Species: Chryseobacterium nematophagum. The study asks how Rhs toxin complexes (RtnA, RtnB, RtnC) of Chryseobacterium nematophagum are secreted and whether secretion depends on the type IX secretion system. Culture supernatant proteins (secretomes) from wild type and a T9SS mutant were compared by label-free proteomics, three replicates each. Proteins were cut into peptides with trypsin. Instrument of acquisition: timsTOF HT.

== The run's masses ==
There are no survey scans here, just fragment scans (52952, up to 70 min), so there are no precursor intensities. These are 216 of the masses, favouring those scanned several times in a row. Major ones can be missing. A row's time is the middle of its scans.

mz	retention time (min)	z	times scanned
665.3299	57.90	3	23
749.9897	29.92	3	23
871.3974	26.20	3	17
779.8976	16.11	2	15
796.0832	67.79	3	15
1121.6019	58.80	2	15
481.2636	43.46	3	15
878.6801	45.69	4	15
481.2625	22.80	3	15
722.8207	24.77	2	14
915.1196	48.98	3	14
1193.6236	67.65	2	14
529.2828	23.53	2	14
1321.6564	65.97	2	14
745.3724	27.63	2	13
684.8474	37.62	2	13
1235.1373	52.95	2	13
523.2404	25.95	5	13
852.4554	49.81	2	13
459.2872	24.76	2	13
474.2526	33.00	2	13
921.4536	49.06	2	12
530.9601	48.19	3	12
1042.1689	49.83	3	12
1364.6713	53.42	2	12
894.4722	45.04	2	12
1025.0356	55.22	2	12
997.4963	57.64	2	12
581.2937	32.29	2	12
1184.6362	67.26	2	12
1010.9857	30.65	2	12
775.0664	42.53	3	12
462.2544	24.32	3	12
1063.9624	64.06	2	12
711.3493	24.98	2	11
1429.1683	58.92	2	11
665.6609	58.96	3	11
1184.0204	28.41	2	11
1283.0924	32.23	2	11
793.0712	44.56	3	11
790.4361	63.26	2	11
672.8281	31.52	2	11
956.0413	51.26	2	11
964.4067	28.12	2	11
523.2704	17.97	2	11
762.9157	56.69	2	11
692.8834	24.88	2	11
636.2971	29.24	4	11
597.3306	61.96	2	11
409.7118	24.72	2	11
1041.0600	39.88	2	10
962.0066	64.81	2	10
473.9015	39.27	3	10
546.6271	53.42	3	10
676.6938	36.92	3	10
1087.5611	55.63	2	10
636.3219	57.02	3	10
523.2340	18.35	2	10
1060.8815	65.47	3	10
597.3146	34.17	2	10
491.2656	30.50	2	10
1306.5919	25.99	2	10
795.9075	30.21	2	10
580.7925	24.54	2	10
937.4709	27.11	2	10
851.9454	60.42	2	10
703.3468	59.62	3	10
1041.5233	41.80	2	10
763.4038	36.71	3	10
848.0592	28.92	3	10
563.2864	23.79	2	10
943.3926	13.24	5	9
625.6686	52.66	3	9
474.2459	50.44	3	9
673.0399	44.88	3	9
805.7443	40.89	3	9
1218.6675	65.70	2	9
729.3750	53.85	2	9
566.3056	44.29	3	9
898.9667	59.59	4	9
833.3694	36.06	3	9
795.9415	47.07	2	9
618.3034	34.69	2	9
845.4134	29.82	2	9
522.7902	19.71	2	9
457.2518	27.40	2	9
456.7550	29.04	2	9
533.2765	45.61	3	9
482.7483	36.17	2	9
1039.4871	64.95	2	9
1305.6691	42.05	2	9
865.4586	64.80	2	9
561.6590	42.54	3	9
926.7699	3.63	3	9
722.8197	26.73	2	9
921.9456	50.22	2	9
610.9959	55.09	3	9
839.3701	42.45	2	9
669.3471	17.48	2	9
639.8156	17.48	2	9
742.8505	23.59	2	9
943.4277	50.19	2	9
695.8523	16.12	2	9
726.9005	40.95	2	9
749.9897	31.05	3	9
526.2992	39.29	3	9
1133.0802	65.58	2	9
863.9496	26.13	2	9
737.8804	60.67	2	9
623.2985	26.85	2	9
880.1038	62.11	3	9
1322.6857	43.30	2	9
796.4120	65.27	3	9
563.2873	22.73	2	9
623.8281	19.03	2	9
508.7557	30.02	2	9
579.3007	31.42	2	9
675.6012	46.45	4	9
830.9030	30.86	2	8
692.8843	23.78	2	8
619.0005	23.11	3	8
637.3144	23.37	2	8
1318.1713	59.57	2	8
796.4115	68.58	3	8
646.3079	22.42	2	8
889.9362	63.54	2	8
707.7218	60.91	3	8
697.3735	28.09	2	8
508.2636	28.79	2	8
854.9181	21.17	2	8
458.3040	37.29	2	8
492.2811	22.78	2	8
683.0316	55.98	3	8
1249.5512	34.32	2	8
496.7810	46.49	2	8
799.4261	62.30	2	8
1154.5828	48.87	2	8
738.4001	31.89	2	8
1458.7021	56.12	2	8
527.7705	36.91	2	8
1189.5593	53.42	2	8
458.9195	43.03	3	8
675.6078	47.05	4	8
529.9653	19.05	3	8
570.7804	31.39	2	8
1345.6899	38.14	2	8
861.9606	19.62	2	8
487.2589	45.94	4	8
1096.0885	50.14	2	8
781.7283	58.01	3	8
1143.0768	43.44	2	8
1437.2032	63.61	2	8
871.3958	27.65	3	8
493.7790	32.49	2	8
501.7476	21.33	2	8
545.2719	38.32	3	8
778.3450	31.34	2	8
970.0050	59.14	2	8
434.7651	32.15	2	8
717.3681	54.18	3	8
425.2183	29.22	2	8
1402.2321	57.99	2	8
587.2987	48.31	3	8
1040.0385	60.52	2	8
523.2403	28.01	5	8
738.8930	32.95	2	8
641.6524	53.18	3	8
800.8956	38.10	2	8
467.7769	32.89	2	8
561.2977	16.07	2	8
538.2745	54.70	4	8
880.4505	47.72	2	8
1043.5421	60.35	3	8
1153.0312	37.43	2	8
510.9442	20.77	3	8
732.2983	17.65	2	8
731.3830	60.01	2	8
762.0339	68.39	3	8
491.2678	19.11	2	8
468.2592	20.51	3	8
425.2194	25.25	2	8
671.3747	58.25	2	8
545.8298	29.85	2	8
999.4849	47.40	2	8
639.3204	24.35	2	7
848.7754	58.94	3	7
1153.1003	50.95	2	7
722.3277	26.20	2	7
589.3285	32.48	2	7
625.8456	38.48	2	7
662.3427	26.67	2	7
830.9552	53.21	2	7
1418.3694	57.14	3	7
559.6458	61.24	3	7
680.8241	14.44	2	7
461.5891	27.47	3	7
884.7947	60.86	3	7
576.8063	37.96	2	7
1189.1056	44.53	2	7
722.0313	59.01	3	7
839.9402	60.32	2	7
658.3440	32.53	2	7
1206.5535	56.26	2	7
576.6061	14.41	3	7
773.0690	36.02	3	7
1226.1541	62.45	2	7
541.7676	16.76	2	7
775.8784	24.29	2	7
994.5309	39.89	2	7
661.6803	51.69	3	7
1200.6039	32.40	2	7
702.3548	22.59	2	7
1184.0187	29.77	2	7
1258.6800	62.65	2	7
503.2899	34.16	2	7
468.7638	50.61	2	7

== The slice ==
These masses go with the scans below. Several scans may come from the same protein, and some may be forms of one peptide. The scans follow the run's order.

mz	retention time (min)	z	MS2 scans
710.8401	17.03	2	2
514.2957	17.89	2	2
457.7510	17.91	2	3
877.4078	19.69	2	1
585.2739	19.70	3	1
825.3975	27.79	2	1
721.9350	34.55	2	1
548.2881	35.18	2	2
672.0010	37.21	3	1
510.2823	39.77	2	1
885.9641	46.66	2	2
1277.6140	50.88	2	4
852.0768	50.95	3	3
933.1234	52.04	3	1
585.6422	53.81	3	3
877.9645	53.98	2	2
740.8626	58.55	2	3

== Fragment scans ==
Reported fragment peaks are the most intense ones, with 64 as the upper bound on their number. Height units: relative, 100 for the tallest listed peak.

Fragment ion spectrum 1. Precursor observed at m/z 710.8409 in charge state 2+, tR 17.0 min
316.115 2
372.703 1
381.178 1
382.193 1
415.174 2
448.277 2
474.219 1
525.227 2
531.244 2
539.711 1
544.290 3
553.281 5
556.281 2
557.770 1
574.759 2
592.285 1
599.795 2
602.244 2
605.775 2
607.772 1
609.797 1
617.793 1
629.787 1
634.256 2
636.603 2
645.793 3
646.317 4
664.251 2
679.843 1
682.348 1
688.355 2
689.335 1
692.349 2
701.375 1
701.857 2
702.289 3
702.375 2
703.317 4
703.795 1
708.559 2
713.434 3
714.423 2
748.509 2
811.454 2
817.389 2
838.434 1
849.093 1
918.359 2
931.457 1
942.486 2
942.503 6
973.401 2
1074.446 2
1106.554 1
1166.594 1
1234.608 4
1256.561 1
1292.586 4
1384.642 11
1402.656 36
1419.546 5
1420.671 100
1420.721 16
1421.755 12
Annotation: {"b3": 316.12, "y4": 448.28, "y9(2+)": 553.28, "y11(2+)": 646.32, "y6": 713.43, "y8": 942.50, "b8": 973.40, "b9": 1074.45, "y10": 1234.61, "b11-H2O": 1256.56, "precursor": 1420.67}
Leading candidate: EGEYNDHKTSLK (0.90)
From: Insulinase family protein (D1632_06190, A0A3M7L9I9)

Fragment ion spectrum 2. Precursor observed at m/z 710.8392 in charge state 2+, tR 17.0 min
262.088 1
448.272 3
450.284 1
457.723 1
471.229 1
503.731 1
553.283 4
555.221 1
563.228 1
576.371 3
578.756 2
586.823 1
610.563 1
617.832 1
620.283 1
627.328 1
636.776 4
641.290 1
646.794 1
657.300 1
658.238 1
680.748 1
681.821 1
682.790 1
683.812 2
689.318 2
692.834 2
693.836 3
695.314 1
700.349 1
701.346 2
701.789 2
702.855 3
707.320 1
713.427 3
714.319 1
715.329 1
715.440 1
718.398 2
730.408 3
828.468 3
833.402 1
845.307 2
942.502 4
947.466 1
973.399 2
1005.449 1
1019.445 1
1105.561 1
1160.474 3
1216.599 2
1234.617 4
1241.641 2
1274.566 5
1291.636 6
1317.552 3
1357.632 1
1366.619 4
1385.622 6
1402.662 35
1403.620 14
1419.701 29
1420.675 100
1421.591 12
Same precursor as scan 1 and at about the same time. The peaks in common include scan 1's b8, y4, y6, y8, y9(2+) and y10.
Annotation: {"y4": 448.27, "y9(2+)": 553.28, "y5": 576.37, "y6": 713.43, "y7": 828.47, "b7": 845.31, "y8": 942.50, "b8": 973.40, "y9": 1105.56, "y10-H2O": 1216.60, "y10": 1234.62, "b11": 1274.57, "y11": 1291.64, "precursor": 1420.68}
Leading candidate: EGEYNDHKTSLK (0.90)
From: Insulinase family protein (D1632_06190, A0A3M7L9I9)

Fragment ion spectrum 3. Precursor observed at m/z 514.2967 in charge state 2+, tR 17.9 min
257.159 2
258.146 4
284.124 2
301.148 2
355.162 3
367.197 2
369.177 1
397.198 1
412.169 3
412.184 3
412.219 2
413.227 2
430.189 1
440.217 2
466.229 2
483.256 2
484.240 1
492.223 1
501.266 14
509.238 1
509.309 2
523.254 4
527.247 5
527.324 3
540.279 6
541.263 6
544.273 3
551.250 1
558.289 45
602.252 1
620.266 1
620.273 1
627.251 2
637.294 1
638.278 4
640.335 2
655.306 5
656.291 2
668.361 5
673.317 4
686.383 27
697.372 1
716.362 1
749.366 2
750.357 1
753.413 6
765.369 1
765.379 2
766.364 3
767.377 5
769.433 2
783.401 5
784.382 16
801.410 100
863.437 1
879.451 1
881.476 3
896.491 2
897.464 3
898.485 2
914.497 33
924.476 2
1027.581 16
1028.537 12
Annotation: {"y2-H2O": 257.16, "y2-NH3": 258.15, "int GPE": 284.12, "int PEQ": 355.16, "int GPEQ": 412.18, "int KGPE": 412.22, "y4-H2O": 483.26, "y4-NH3": 484.24, "y4": 501.27, "b5-H2O": 509.31, "b5": 527.32, "y5-H2O": 540.28, "y5-NH3": 541.26, "y5": 558.29, "y6": 686.38, "b7": 753.41, "y7-H2O": 783.40, "y7-NH3": 784.38, "y7": 801.41, "b8": 881.48, "y8-H2O": 896.49, "y8-NH3": 897.46, "y8": 914.50, "precursor": 1027.58}
Leading candidate: LIDKGPEQK (0.99)
From: Insulinase family protein (D1632_06190, A0A3M7L9I9)

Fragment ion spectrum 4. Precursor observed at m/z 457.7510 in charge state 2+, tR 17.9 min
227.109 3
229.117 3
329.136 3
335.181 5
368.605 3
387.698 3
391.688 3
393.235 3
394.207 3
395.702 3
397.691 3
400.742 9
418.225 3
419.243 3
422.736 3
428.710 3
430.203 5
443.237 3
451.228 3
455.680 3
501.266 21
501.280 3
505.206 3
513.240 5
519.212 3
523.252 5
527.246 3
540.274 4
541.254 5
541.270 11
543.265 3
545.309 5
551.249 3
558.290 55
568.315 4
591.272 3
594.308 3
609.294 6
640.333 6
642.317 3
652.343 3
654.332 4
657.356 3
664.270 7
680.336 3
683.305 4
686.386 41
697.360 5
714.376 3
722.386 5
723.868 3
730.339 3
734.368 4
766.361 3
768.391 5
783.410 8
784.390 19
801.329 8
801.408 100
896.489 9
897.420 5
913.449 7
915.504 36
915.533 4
Compared with scan 3, the neutral mass is about 113.09 Da lighter. Recurring here: scan 3's y4, y5, y6 and y7. Moved by the same mass: that scan's b7 to 640.33 (b6 here), b8 to 768.39 (b7 here).
Annotation: {"b2": 229.12, "y6-NH3(2+)": 335.18, "y4": 501.27, "y5-H2O": 540.27, "y5": 558.29, "b6": 640.33, "y6": 686.39, "b7": 768.39, "y7-H2O": 783.41, "y7-NH3": 784.39, "y7": 801.41}
Leading candidate: IDKGPEQK (0.99)
From: Insulinase family protein (D1632_06190, A0A3M7L9I9)

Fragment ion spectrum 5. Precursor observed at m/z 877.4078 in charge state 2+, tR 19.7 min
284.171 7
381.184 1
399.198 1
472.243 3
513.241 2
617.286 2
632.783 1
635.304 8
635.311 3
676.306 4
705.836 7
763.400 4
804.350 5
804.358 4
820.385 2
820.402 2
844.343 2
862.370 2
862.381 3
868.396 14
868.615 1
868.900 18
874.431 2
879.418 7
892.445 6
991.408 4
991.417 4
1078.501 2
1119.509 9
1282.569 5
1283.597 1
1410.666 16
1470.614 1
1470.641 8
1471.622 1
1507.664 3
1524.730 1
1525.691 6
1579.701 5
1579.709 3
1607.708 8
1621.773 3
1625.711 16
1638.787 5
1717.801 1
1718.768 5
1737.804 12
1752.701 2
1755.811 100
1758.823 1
Annotation: {"y2": 284.17, "y3-H2O": 381.18, "y3": 399.20, "b4": 472.24, "y4": 513.24, "y10-H2O(2+)": 632.78, "b5": 635.30, "y5": 676.31, "y11(2+)": 705.84, "b6": 763.40, "b13(2+)": 804.35, "y7": 862.37, "precursor-H2O(2+)": 868.40, "precursor-NH3(2+)": 868.90, "b7-H2O": 874.43, "b7": 892.45, "y8": 991.41, "b9": 1078.50, "y9": 1119.51, "y10": 1282.57, "y11": 1410.67, "b12": 1470.64, "y12": 1525.69, "a13": 1579.70, "b13": 1607.71, "y13": 1638.79}
Leading candidate: DLDKYKEGEYNDHK (0.99)
From: Insulinase family protein (D1632_06190, A0A3M7L9I9)

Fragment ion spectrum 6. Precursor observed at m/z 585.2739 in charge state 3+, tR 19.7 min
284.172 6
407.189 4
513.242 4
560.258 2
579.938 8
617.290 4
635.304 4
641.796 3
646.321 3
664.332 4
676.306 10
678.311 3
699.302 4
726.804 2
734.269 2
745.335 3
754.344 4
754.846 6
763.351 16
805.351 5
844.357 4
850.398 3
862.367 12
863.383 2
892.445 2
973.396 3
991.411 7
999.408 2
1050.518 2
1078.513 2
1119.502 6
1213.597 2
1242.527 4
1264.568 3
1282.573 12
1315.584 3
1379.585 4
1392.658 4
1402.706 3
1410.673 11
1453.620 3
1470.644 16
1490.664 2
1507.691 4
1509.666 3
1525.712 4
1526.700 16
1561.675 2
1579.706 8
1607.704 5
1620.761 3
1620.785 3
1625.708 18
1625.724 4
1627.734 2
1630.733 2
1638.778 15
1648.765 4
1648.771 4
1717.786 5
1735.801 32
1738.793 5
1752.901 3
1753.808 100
Same neutral mass as scan 5, in a different charge state and at about the same time. The peaks in common include scan 5's y5, y7, y8, y9, y10, y11, y12 and y13.
Annotation: {"y2": 284.17, "y4": 513.24, "y9(2+)": 560.26, "b5-H2O": 617.29, "b5": 635.30, "y10(2+)": 641.80, "y5": 676.31, "b11(2+)": 678.31, "y12-H2O(2+)": 754.34, "y12-NH3(2+)": 754.85, "y12(2+)": 763.35, "y6": 805.35, "y7-H2O": 844.36, "y7": 862.37, "b7": 892.45, "y8-H2O": 973.40, "y8": 991.41, "a9": 1050.52, "b9": 1078.51, "y9": 1119.50, "y10-H2O": 1264.57, "y10": 1282.57, "y11-H2O": 1392.66, "y11": 1410.67, "b12-NH3": 1453.62, "b12": 1470.64, "y12-H2O": 1507.69, "y12": 1525.71, "a13": 1579.71, "b13": 1607.70, "y13-H2O": 1620.76, "y13": 1638.78, "precursor": 1753.81}
Leading candidate: DLDKYKEGEYNDHK (0.99)
From: Insulinase family protein (D1632_06190, A0A3M7L9I9)

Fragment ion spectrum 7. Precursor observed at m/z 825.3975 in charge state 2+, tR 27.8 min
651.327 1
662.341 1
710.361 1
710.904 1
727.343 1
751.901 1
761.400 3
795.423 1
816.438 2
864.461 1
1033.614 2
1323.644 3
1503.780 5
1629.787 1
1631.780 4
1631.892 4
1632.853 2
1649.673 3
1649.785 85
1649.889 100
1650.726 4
Annotation: {"y11(2+)": 662.34, "y7": 864.46, "y11": 1323.64, "precursor": 1649.79}
Leading candidate: YYSDEKADLFKDR (0.60)
From: CBS domain-containing protein (D1631_02905, A0A3M7TBY8), if the peptide is right

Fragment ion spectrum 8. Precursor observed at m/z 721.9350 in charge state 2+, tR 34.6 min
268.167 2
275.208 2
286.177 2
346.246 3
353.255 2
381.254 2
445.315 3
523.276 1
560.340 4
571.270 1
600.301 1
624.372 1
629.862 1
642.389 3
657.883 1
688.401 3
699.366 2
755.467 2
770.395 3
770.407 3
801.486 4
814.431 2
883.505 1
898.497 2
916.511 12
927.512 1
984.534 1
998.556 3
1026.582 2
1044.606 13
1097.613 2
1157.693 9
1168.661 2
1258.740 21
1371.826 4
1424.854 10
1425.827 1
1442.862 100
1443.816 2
Annotation: {"b3-H2O": 268.17, "y2": 275.21, "b3": 286.18, "y3": 346.25, "b4-H2O": 381.25, "y4": 445.32, "y5": 560.34, "b6-H2O": 624.37, "b6": 642.39, "y6": 688.40, "b7": 755.47, "y7": 801.49, "y8-H2O": 898.50, "y8": 916.51, "b9": 998.56, "y9": 1044.61, "b10": 1097.61, "y10": 1157.69, "b11": 1168.66, "y11": 1258.74, "y12": 1371.83, "precursor": 1442.86}
Leading candidate: ALTIKDLQDVAKK (0.99)
From: Insulinase family protein (D1632_06190, A0A3M7L9I9)

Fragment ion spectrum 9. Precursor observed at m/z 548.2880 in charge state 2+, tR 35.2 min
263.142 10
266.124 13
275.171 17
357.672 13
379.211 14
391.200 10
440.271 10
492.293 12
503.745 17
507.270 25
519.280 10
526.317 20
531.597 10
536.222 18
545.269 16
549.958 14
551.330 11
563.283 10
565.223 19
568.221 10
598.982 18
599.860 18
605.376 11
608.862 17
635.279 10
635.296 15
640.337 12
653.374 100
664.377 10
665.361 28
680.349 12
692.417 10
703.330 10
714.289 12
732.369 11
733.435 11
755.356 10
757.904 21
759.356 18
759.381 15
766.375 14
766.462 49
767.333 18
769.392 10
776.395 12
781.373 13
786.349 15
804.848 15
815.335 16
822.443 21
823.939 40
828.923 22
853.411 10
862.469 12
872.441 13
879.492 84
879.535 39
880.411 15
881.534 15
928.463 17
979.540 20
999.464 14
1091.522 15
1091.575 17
Annotation: {"y3": 275.17, "y5": 551.33, "y6": 665.36, "y8-NH3": 862.47, "y8": 879.49}
Leading candidate: SELTNYLAGK (0.90)
From: Insulinase family protein (D1632_06190, A0A3M7L9I9)

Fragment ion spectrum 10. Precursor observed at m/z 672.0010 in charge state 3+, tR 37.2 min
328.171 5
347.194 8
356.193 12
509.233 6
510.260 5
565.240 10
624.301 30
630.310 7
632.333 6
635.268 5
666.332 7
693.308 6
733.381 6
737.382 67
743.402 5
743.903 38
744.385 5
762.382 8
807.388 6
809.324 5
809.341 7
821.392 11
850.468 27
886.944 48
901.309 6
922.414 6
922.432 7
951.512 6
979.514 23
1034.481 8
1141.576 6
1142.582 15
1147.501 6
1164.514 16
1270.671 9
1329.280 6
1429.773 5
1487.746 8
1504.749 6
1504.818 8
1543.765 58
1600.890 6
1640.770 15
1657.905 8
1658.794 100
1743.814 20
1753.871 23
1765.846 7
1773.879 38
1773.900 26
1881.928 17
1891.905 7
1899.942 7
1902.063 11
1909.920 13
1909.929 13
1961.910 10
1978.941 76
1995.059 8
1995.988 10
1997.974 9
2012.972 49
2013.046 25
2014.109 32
Annotation: {"y3": 347.19, "b3": 356.19, "b9-H2O(2+)": 509.23, "y4": 510.26, "y5": 624.30, "precursor-NH3(3+)": 666.33, "y6": 737.38, "y14-NH3(2+)": 821.39, "y7": 850.47, "y8": 979.51, "y9": 1142.58, "b10-NH3": 1147.50, "b10": 1164.51, "y10": 1270.67, "b13": 1504.75, "y13": 1543.77, "y14-H2O": 1640.77, "y14": 1658.79, "y15-H2O": 1753.87, "y16-H2O": 1881.93, "y16": 1899.94}
Leading candidate: NQLDGTDKYEILNYEAK (0.99)
From: Insulinase family protein (D1632_06190, A0A3M7L9I9)

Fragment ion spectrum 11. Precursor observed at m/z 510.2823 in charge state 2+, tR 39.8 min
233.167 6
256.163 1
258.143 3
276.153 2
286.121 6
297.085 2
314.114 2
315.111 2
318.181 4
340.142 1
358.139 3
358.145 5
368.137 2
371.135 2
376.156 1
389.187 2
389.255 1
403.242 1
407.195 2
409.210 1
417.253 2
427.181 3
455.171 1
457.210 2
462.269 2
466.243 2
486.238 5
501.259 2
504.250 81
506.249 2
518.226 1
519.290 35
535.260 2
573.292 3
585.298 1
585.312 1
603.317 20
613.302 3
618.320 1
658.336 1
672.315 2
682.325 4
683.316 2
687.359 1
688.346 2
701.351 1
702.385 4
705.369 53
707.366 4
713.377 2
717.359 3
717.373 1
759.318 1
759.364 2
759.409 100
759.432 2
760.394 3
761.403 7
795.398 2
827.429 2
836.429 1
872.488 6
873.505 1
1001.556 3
Annotation: {"a2": 233.17, "int GVV": 256.16, "y2-H2O": 258.14, "y2": 276.15, "b3": 318.18, "int PME": 358.15, "y3-H2O": 389.19, "a4": 389.26, "y3": 407.20, "b4": 417.25, "int VPME": 457.21, "y4-H2O": 486.24, "y4": 504.25, "y5-H2O": 585.31, "y5": 603.32, "y6": 702.39, "y7": 759.41, "y8": 872.49}
Leading candidate: FIGVVPMEK (0.99)
From: Insulinase family protein (D1632_06190, A0A3M7L9I9)

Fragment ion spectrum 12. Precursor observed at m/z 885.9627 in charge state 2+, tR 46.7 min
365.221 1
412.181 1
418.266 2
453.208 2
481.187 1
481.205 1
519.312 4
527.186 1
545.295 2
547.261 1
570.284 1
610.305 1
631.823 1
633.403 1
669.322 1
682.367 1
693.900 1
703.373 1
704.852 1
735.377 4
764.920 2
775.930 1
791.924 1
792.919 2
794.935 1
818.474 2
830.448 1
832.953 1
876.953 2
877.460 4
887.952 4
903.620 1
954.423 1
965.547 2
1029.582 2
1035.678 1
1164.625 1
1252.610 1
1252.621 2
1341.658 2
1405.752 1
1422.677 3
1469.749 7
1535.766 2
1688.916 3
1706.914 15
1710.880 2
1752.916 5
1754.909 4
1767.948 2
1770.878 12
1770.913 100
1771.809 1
Annotation: {"y4": 418.27, "y5": 519.31, "b5": 545.30, "y12(2+)": 735.38, "y13(2+)": 791.92, "y7": 818.47, "precursor-H2O(2+)": 876.95, "precursor-NH3(2+)": 877.46, "y8": 965.55, "b10": 1252.61, "y11": 1341.66, "y12-CH4SO": 1405.75, "b12-H2O": 1422.68, "y12": 1469.75, "b13-H2O": 1535.77, "precursor": 1770.91}
Leading candidate: TSLKDNM[+15.9949]FWLTSIAK (0.99)
From: Insulinase family protein (D1632_06190, A0A3M7L9I9)

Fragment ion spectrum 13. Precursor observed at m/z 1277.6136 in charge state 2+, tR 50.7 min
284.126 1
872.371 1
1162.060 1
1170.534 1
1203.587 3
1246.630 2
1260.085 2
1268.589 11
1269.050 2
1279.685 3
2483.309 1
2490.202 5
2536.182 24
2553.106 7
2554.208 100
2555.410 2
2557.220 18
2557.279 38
Annotation: {"b8-NH3": 872.37, "b11": 1203.59, "precursor-H2O(2+)": 1268.59, "precursor": 2554.21}
Leading candidate: QSAM[+15.9949]LDNLLSNPQFYFANEHAK (0.60)
From: Insulinase family protein (D1632_06190, A0A3M7L9I9), if the peptide is right

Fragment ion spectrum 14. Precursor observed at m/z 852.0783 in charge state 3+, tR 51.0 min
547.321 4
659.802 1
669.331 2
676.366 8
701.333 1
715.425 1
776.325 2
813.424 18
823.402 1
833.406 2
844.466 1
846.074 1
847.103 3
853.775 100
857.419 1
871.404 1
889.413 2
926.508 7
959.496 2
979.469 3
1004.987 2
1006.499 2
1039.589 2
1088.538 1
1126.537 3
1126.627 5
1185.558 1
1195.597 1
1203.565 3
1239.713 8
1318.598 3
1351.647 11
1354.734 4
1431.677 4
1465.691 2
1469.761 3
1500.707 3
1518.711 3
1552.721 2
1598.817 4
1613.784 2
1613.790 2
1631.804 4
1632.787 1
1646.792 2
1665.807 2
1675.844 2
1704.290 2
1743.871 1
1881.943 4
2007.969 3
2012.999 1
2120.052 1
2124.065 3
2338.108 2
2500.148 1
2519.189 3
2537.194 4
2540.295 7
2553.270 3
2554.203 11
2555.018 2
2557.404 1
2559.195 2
Annotation: {"y6": 669.33, "b7": 776.33, "y14(2+)": 833.41, "precursor-H2O(3+)": 846.07, "b8-H2O": 871.40, "b8": 889.41, "y8": 979.47, "y9": 1126.54, "b11-H2O": 1185.56, "b11": 1203.57, "y11": 1351.65, "y12": 1465.69, "y13": 1552.72, "y14": 1665.81, "y17": 2007.97, "precursor": 2554.20}
Leading candidate: QSAM[+15.9949]LDNLLSNPQFYFANEHAK (0.90)
From: Insulinase family protein (D1632_06190, A0A3M7L9I9)

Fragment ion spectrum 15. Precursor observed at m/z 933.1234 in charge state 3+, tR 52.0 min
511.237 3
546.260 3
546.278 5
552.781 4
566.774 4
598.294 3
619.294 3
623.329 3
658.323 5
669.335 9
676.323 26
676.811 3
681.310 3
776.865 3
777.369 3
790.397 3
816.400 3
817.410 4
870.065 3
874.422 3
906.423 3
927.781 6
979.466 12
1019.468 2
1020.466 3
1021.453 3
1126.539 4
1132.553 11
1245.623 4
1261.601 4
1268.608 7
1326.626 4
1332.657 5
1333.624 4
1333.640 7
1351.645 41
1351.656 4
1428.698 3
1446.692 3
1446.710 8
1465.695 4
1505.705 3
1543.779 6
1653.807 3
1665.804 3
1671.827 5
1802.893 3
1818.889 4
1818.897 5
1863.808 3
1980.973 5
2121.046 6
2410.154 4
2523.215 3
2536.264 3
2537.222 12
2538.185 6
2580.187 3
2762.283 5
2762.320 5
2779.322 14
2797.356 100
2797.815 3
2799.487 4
Relative to scan 14, the neutral mass is about 243.14 Da heavier. The peaks in common include that scan's y6, y8, y9, y11, y12 and y14. Moved by the same mass: scan 14's b7 to 1019.47 (b9 here), b8 to 1132.55 (b10 here), b11 to 1446.71 (b13 here).
Annotation: {"b5": 546.28, "b10(2+)": 566.77, "y5": 598.29, "y10-NH3(2+)": 619.29, "b11(2+)": 623.33, "b12-NH3(2+)": 658.32, "y6": 669.34, "y11(2+)": 676.32, "y13(2+)": 776.87, "y13(2+) M+1": 777.37, "b7": 790.40, "y7": 816.40, "y8": 979.47, "b9": 1019.47, "b9 M+1": 1020.47, "y9": 1126.54, "b10": 1132.55, "b11": 1245.62, "b12": 1332.66, "y23(2+)": 1333.64, "y11": 1351.65, "b13-H2O": 1428.70, "b13": 1446.71, "y12": 1465.70, "b14": 1543.78, "b15-H2O": 1653.81, "y14": 1665.80, "b15": 1671.83, "b16": 1818.89, "y18": 2121.05, "y21": 2410.15, "y22": 2538.19, "b22": 2580.19, "precursor": 2797.36}
Leading candidate: MKQSAMLDNLLSNPQFYFANEHAK (0.99)
From: Insulinase family protein (D1632_06190, A0A3M7L9I9)

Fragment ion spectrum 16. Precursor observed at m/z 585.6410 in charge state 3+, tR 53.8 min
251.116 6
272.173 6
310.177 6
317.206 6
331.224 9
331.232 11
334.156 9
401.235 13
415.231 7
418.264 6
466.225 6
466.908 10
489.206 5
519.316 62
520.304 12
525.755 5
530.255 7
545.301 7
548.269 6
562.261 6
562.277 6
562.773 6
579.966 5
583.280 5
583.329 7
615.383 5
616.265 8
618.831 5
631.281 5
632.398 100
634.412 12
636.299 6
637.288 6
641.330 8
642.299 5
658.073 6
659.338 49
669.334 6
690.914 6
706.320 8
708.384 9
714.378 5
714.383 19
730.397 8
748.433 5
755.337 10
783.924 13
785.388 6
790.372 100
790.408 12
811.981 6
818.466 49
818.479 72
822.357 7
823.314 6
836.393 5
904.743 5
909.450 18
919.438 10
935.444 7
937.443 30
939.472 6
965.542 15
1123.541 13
Against scan 12, this peptide measures about 16.01 Da lighter. The peaks in common include scan 12's b5, y4, y5, y7 and y8. Moved by the same mass, divided by the ion's charge: scan 12's y13(2+) to 783.92.
Annotation: {"y3": 331.23, "int FW": 334.16, "y4-NH3": 401.24, "y4": 418.26, "y5": 519.32, "b5": 545.30, "b9(2+)": 562.26, "precursor-NH3(3+)": 579.97, "y6-NH3": 615.38, "y6": 632.40, "b6-H2O": 641.33, "b6-NH3": 642.30, "b6": 659.34, "b11(2+)": 669.33, "y13(2+)": 783.92, "b7": 790.37, "y7": 818.48, "a8": 909.45, "b8-H2O": 919.44, "b8": 937.44, "y8": 965.54, "b9": 1123.54}
Leading candidate: TSLKDNMFWLTSIAK (0.99)
From: Insulinase family protein (D1632_06190, A0A3M7L9I9)

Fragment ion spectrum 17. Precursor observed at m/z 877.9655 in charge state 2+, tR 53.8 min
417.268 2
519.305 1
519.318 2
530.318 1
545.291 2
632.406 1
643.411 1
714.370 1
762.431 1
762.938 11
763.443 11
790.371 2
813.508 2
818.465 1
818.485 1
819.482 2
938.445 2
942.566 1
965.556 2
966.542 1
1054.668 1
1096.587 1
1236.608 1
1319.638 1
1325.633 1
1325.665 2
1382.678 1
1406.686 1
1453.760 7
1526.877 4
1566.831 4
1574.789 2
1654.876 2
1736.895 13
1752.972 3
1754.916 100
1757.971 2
Same neutral mass as scan 16, in a different charge state and at about the same time. The peaks in common include that scan's b5, b7, y5, y6, y7 and y8.
Annotation: {"y5": 519.32, "b5": 545.29, "y6": 632.41, "b7": 790.37, "y7": 818.49, "y8": 965.56, "y9": 1096.59, "b10": 1236.61, "b11-H2O": 1319.64, "y11": 1325.67, "b12-H2O": 1406.69, "y12": 1453.76, "y13": 1566.83, "precursor": 1754.92}
Leading candidate: TSLKDNMFWLTSIAK (0.90)
From: Insulinase family protein (D1632_06190, A0A3M7L9I9)

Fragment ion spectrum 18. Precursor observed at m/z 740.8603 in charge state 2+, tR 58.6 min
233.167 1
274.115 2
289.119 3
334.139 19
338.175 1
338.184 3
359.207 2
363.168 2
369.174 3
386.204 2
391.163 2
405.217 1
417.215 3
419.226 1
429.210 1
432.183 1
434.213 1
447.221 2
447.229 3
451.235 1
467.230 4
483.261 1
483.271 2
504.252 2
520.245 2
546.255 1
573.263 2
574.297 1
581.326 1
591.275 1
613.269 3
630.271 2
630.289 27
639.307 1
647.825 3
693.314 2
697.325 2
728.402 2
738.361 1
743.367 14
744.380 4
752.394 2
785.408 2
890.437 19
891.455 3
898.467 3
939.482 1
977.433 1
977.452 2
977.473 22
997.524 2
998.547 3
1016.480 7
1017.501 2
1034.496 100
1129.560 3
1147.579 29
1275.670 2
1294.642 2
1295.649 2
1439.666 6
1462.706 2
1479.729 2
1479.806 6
Annotation: none
Leading candidate: unknown

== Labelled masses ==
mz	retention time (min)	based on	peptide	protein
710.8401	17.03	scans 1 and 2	EGEYNDHKTSLK	Insulinase family protein (A0A3M7L9I9)
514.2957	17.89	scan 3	LIDKGPEQK	Insulinase family protein (A0A3M7L9I9)
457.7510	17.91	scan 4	IDKGPEQK	Insulinase family protein (A0A3M7L9I9)
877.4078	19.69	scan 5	DLDKYKEGEYNDHK	Insulinase family protein (A0A3M7L9I9)
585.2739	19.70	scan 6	DLDKYKEGEYNDHK	Insulinase family protein (A0A3M7L9I9)
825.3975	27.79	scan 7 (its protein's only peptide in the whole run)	YYSDEKADLFKDR (uncertain)	CBS domain-containing protein (A0A3M7TBY8), if the peptide is right (rests on one peptide)
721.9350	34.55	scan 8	ALTIKDLQDVAKK	Insulinase family protein (A0A3M7L9I9)
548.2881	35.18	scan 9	SELTNYLAGK	Insulinase family protein (A0A3M7L9I9)
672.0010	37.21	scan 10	NQLDGTDKYEILNYEAK	Insulinase family protein (A0A3M7L9I9)
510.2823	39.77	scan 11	FIGVVPMEK	Insulinase family protein (A0A3M7L9I9)
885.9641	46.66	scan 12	TSLKDNM[+15.9949]FWLTSIAK	Insulinase family protein (A0A3M7L9I9)
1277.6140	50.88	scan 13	QSAM[+15.9949]LDNLLSNPQFYFANEHAK (uncertain)	Insulinase family protein (A0A3M7L9I9), if the peptide is right
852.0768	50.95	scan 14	QSAM[+15.9949]LDNLLSNPQFYFANEHAK	Insulinase family protein (A0A3M7L9I9)
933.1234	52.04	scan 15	MKQSAMLDNLLSNPQFYFANEHAK	Insulinase family protein (A0A3M7L9I9)
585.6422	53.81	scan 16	TSLKDNMFWLTSIAK	Insulinase family protein (A0A3M7L9I9)
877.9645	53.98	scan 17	TSLKDNMFWLTSIAK	Insulinase family protein (A0A3M7L9I9)
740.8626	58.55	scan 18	not assigned	-

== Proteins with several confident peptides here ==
- Scans 1, 2, 3, 4, 5, 6, 8, 9, 10, 11, 12, 14, 15, 16 and 17: 11 peptides of Insulinase family protein (D1632_06190, A0A3M7L9I9). These scans cover residues 580-589, 639-662, 671-679, 846-900 and 903-915 of its 952 residues. Scan 13 may belong here too.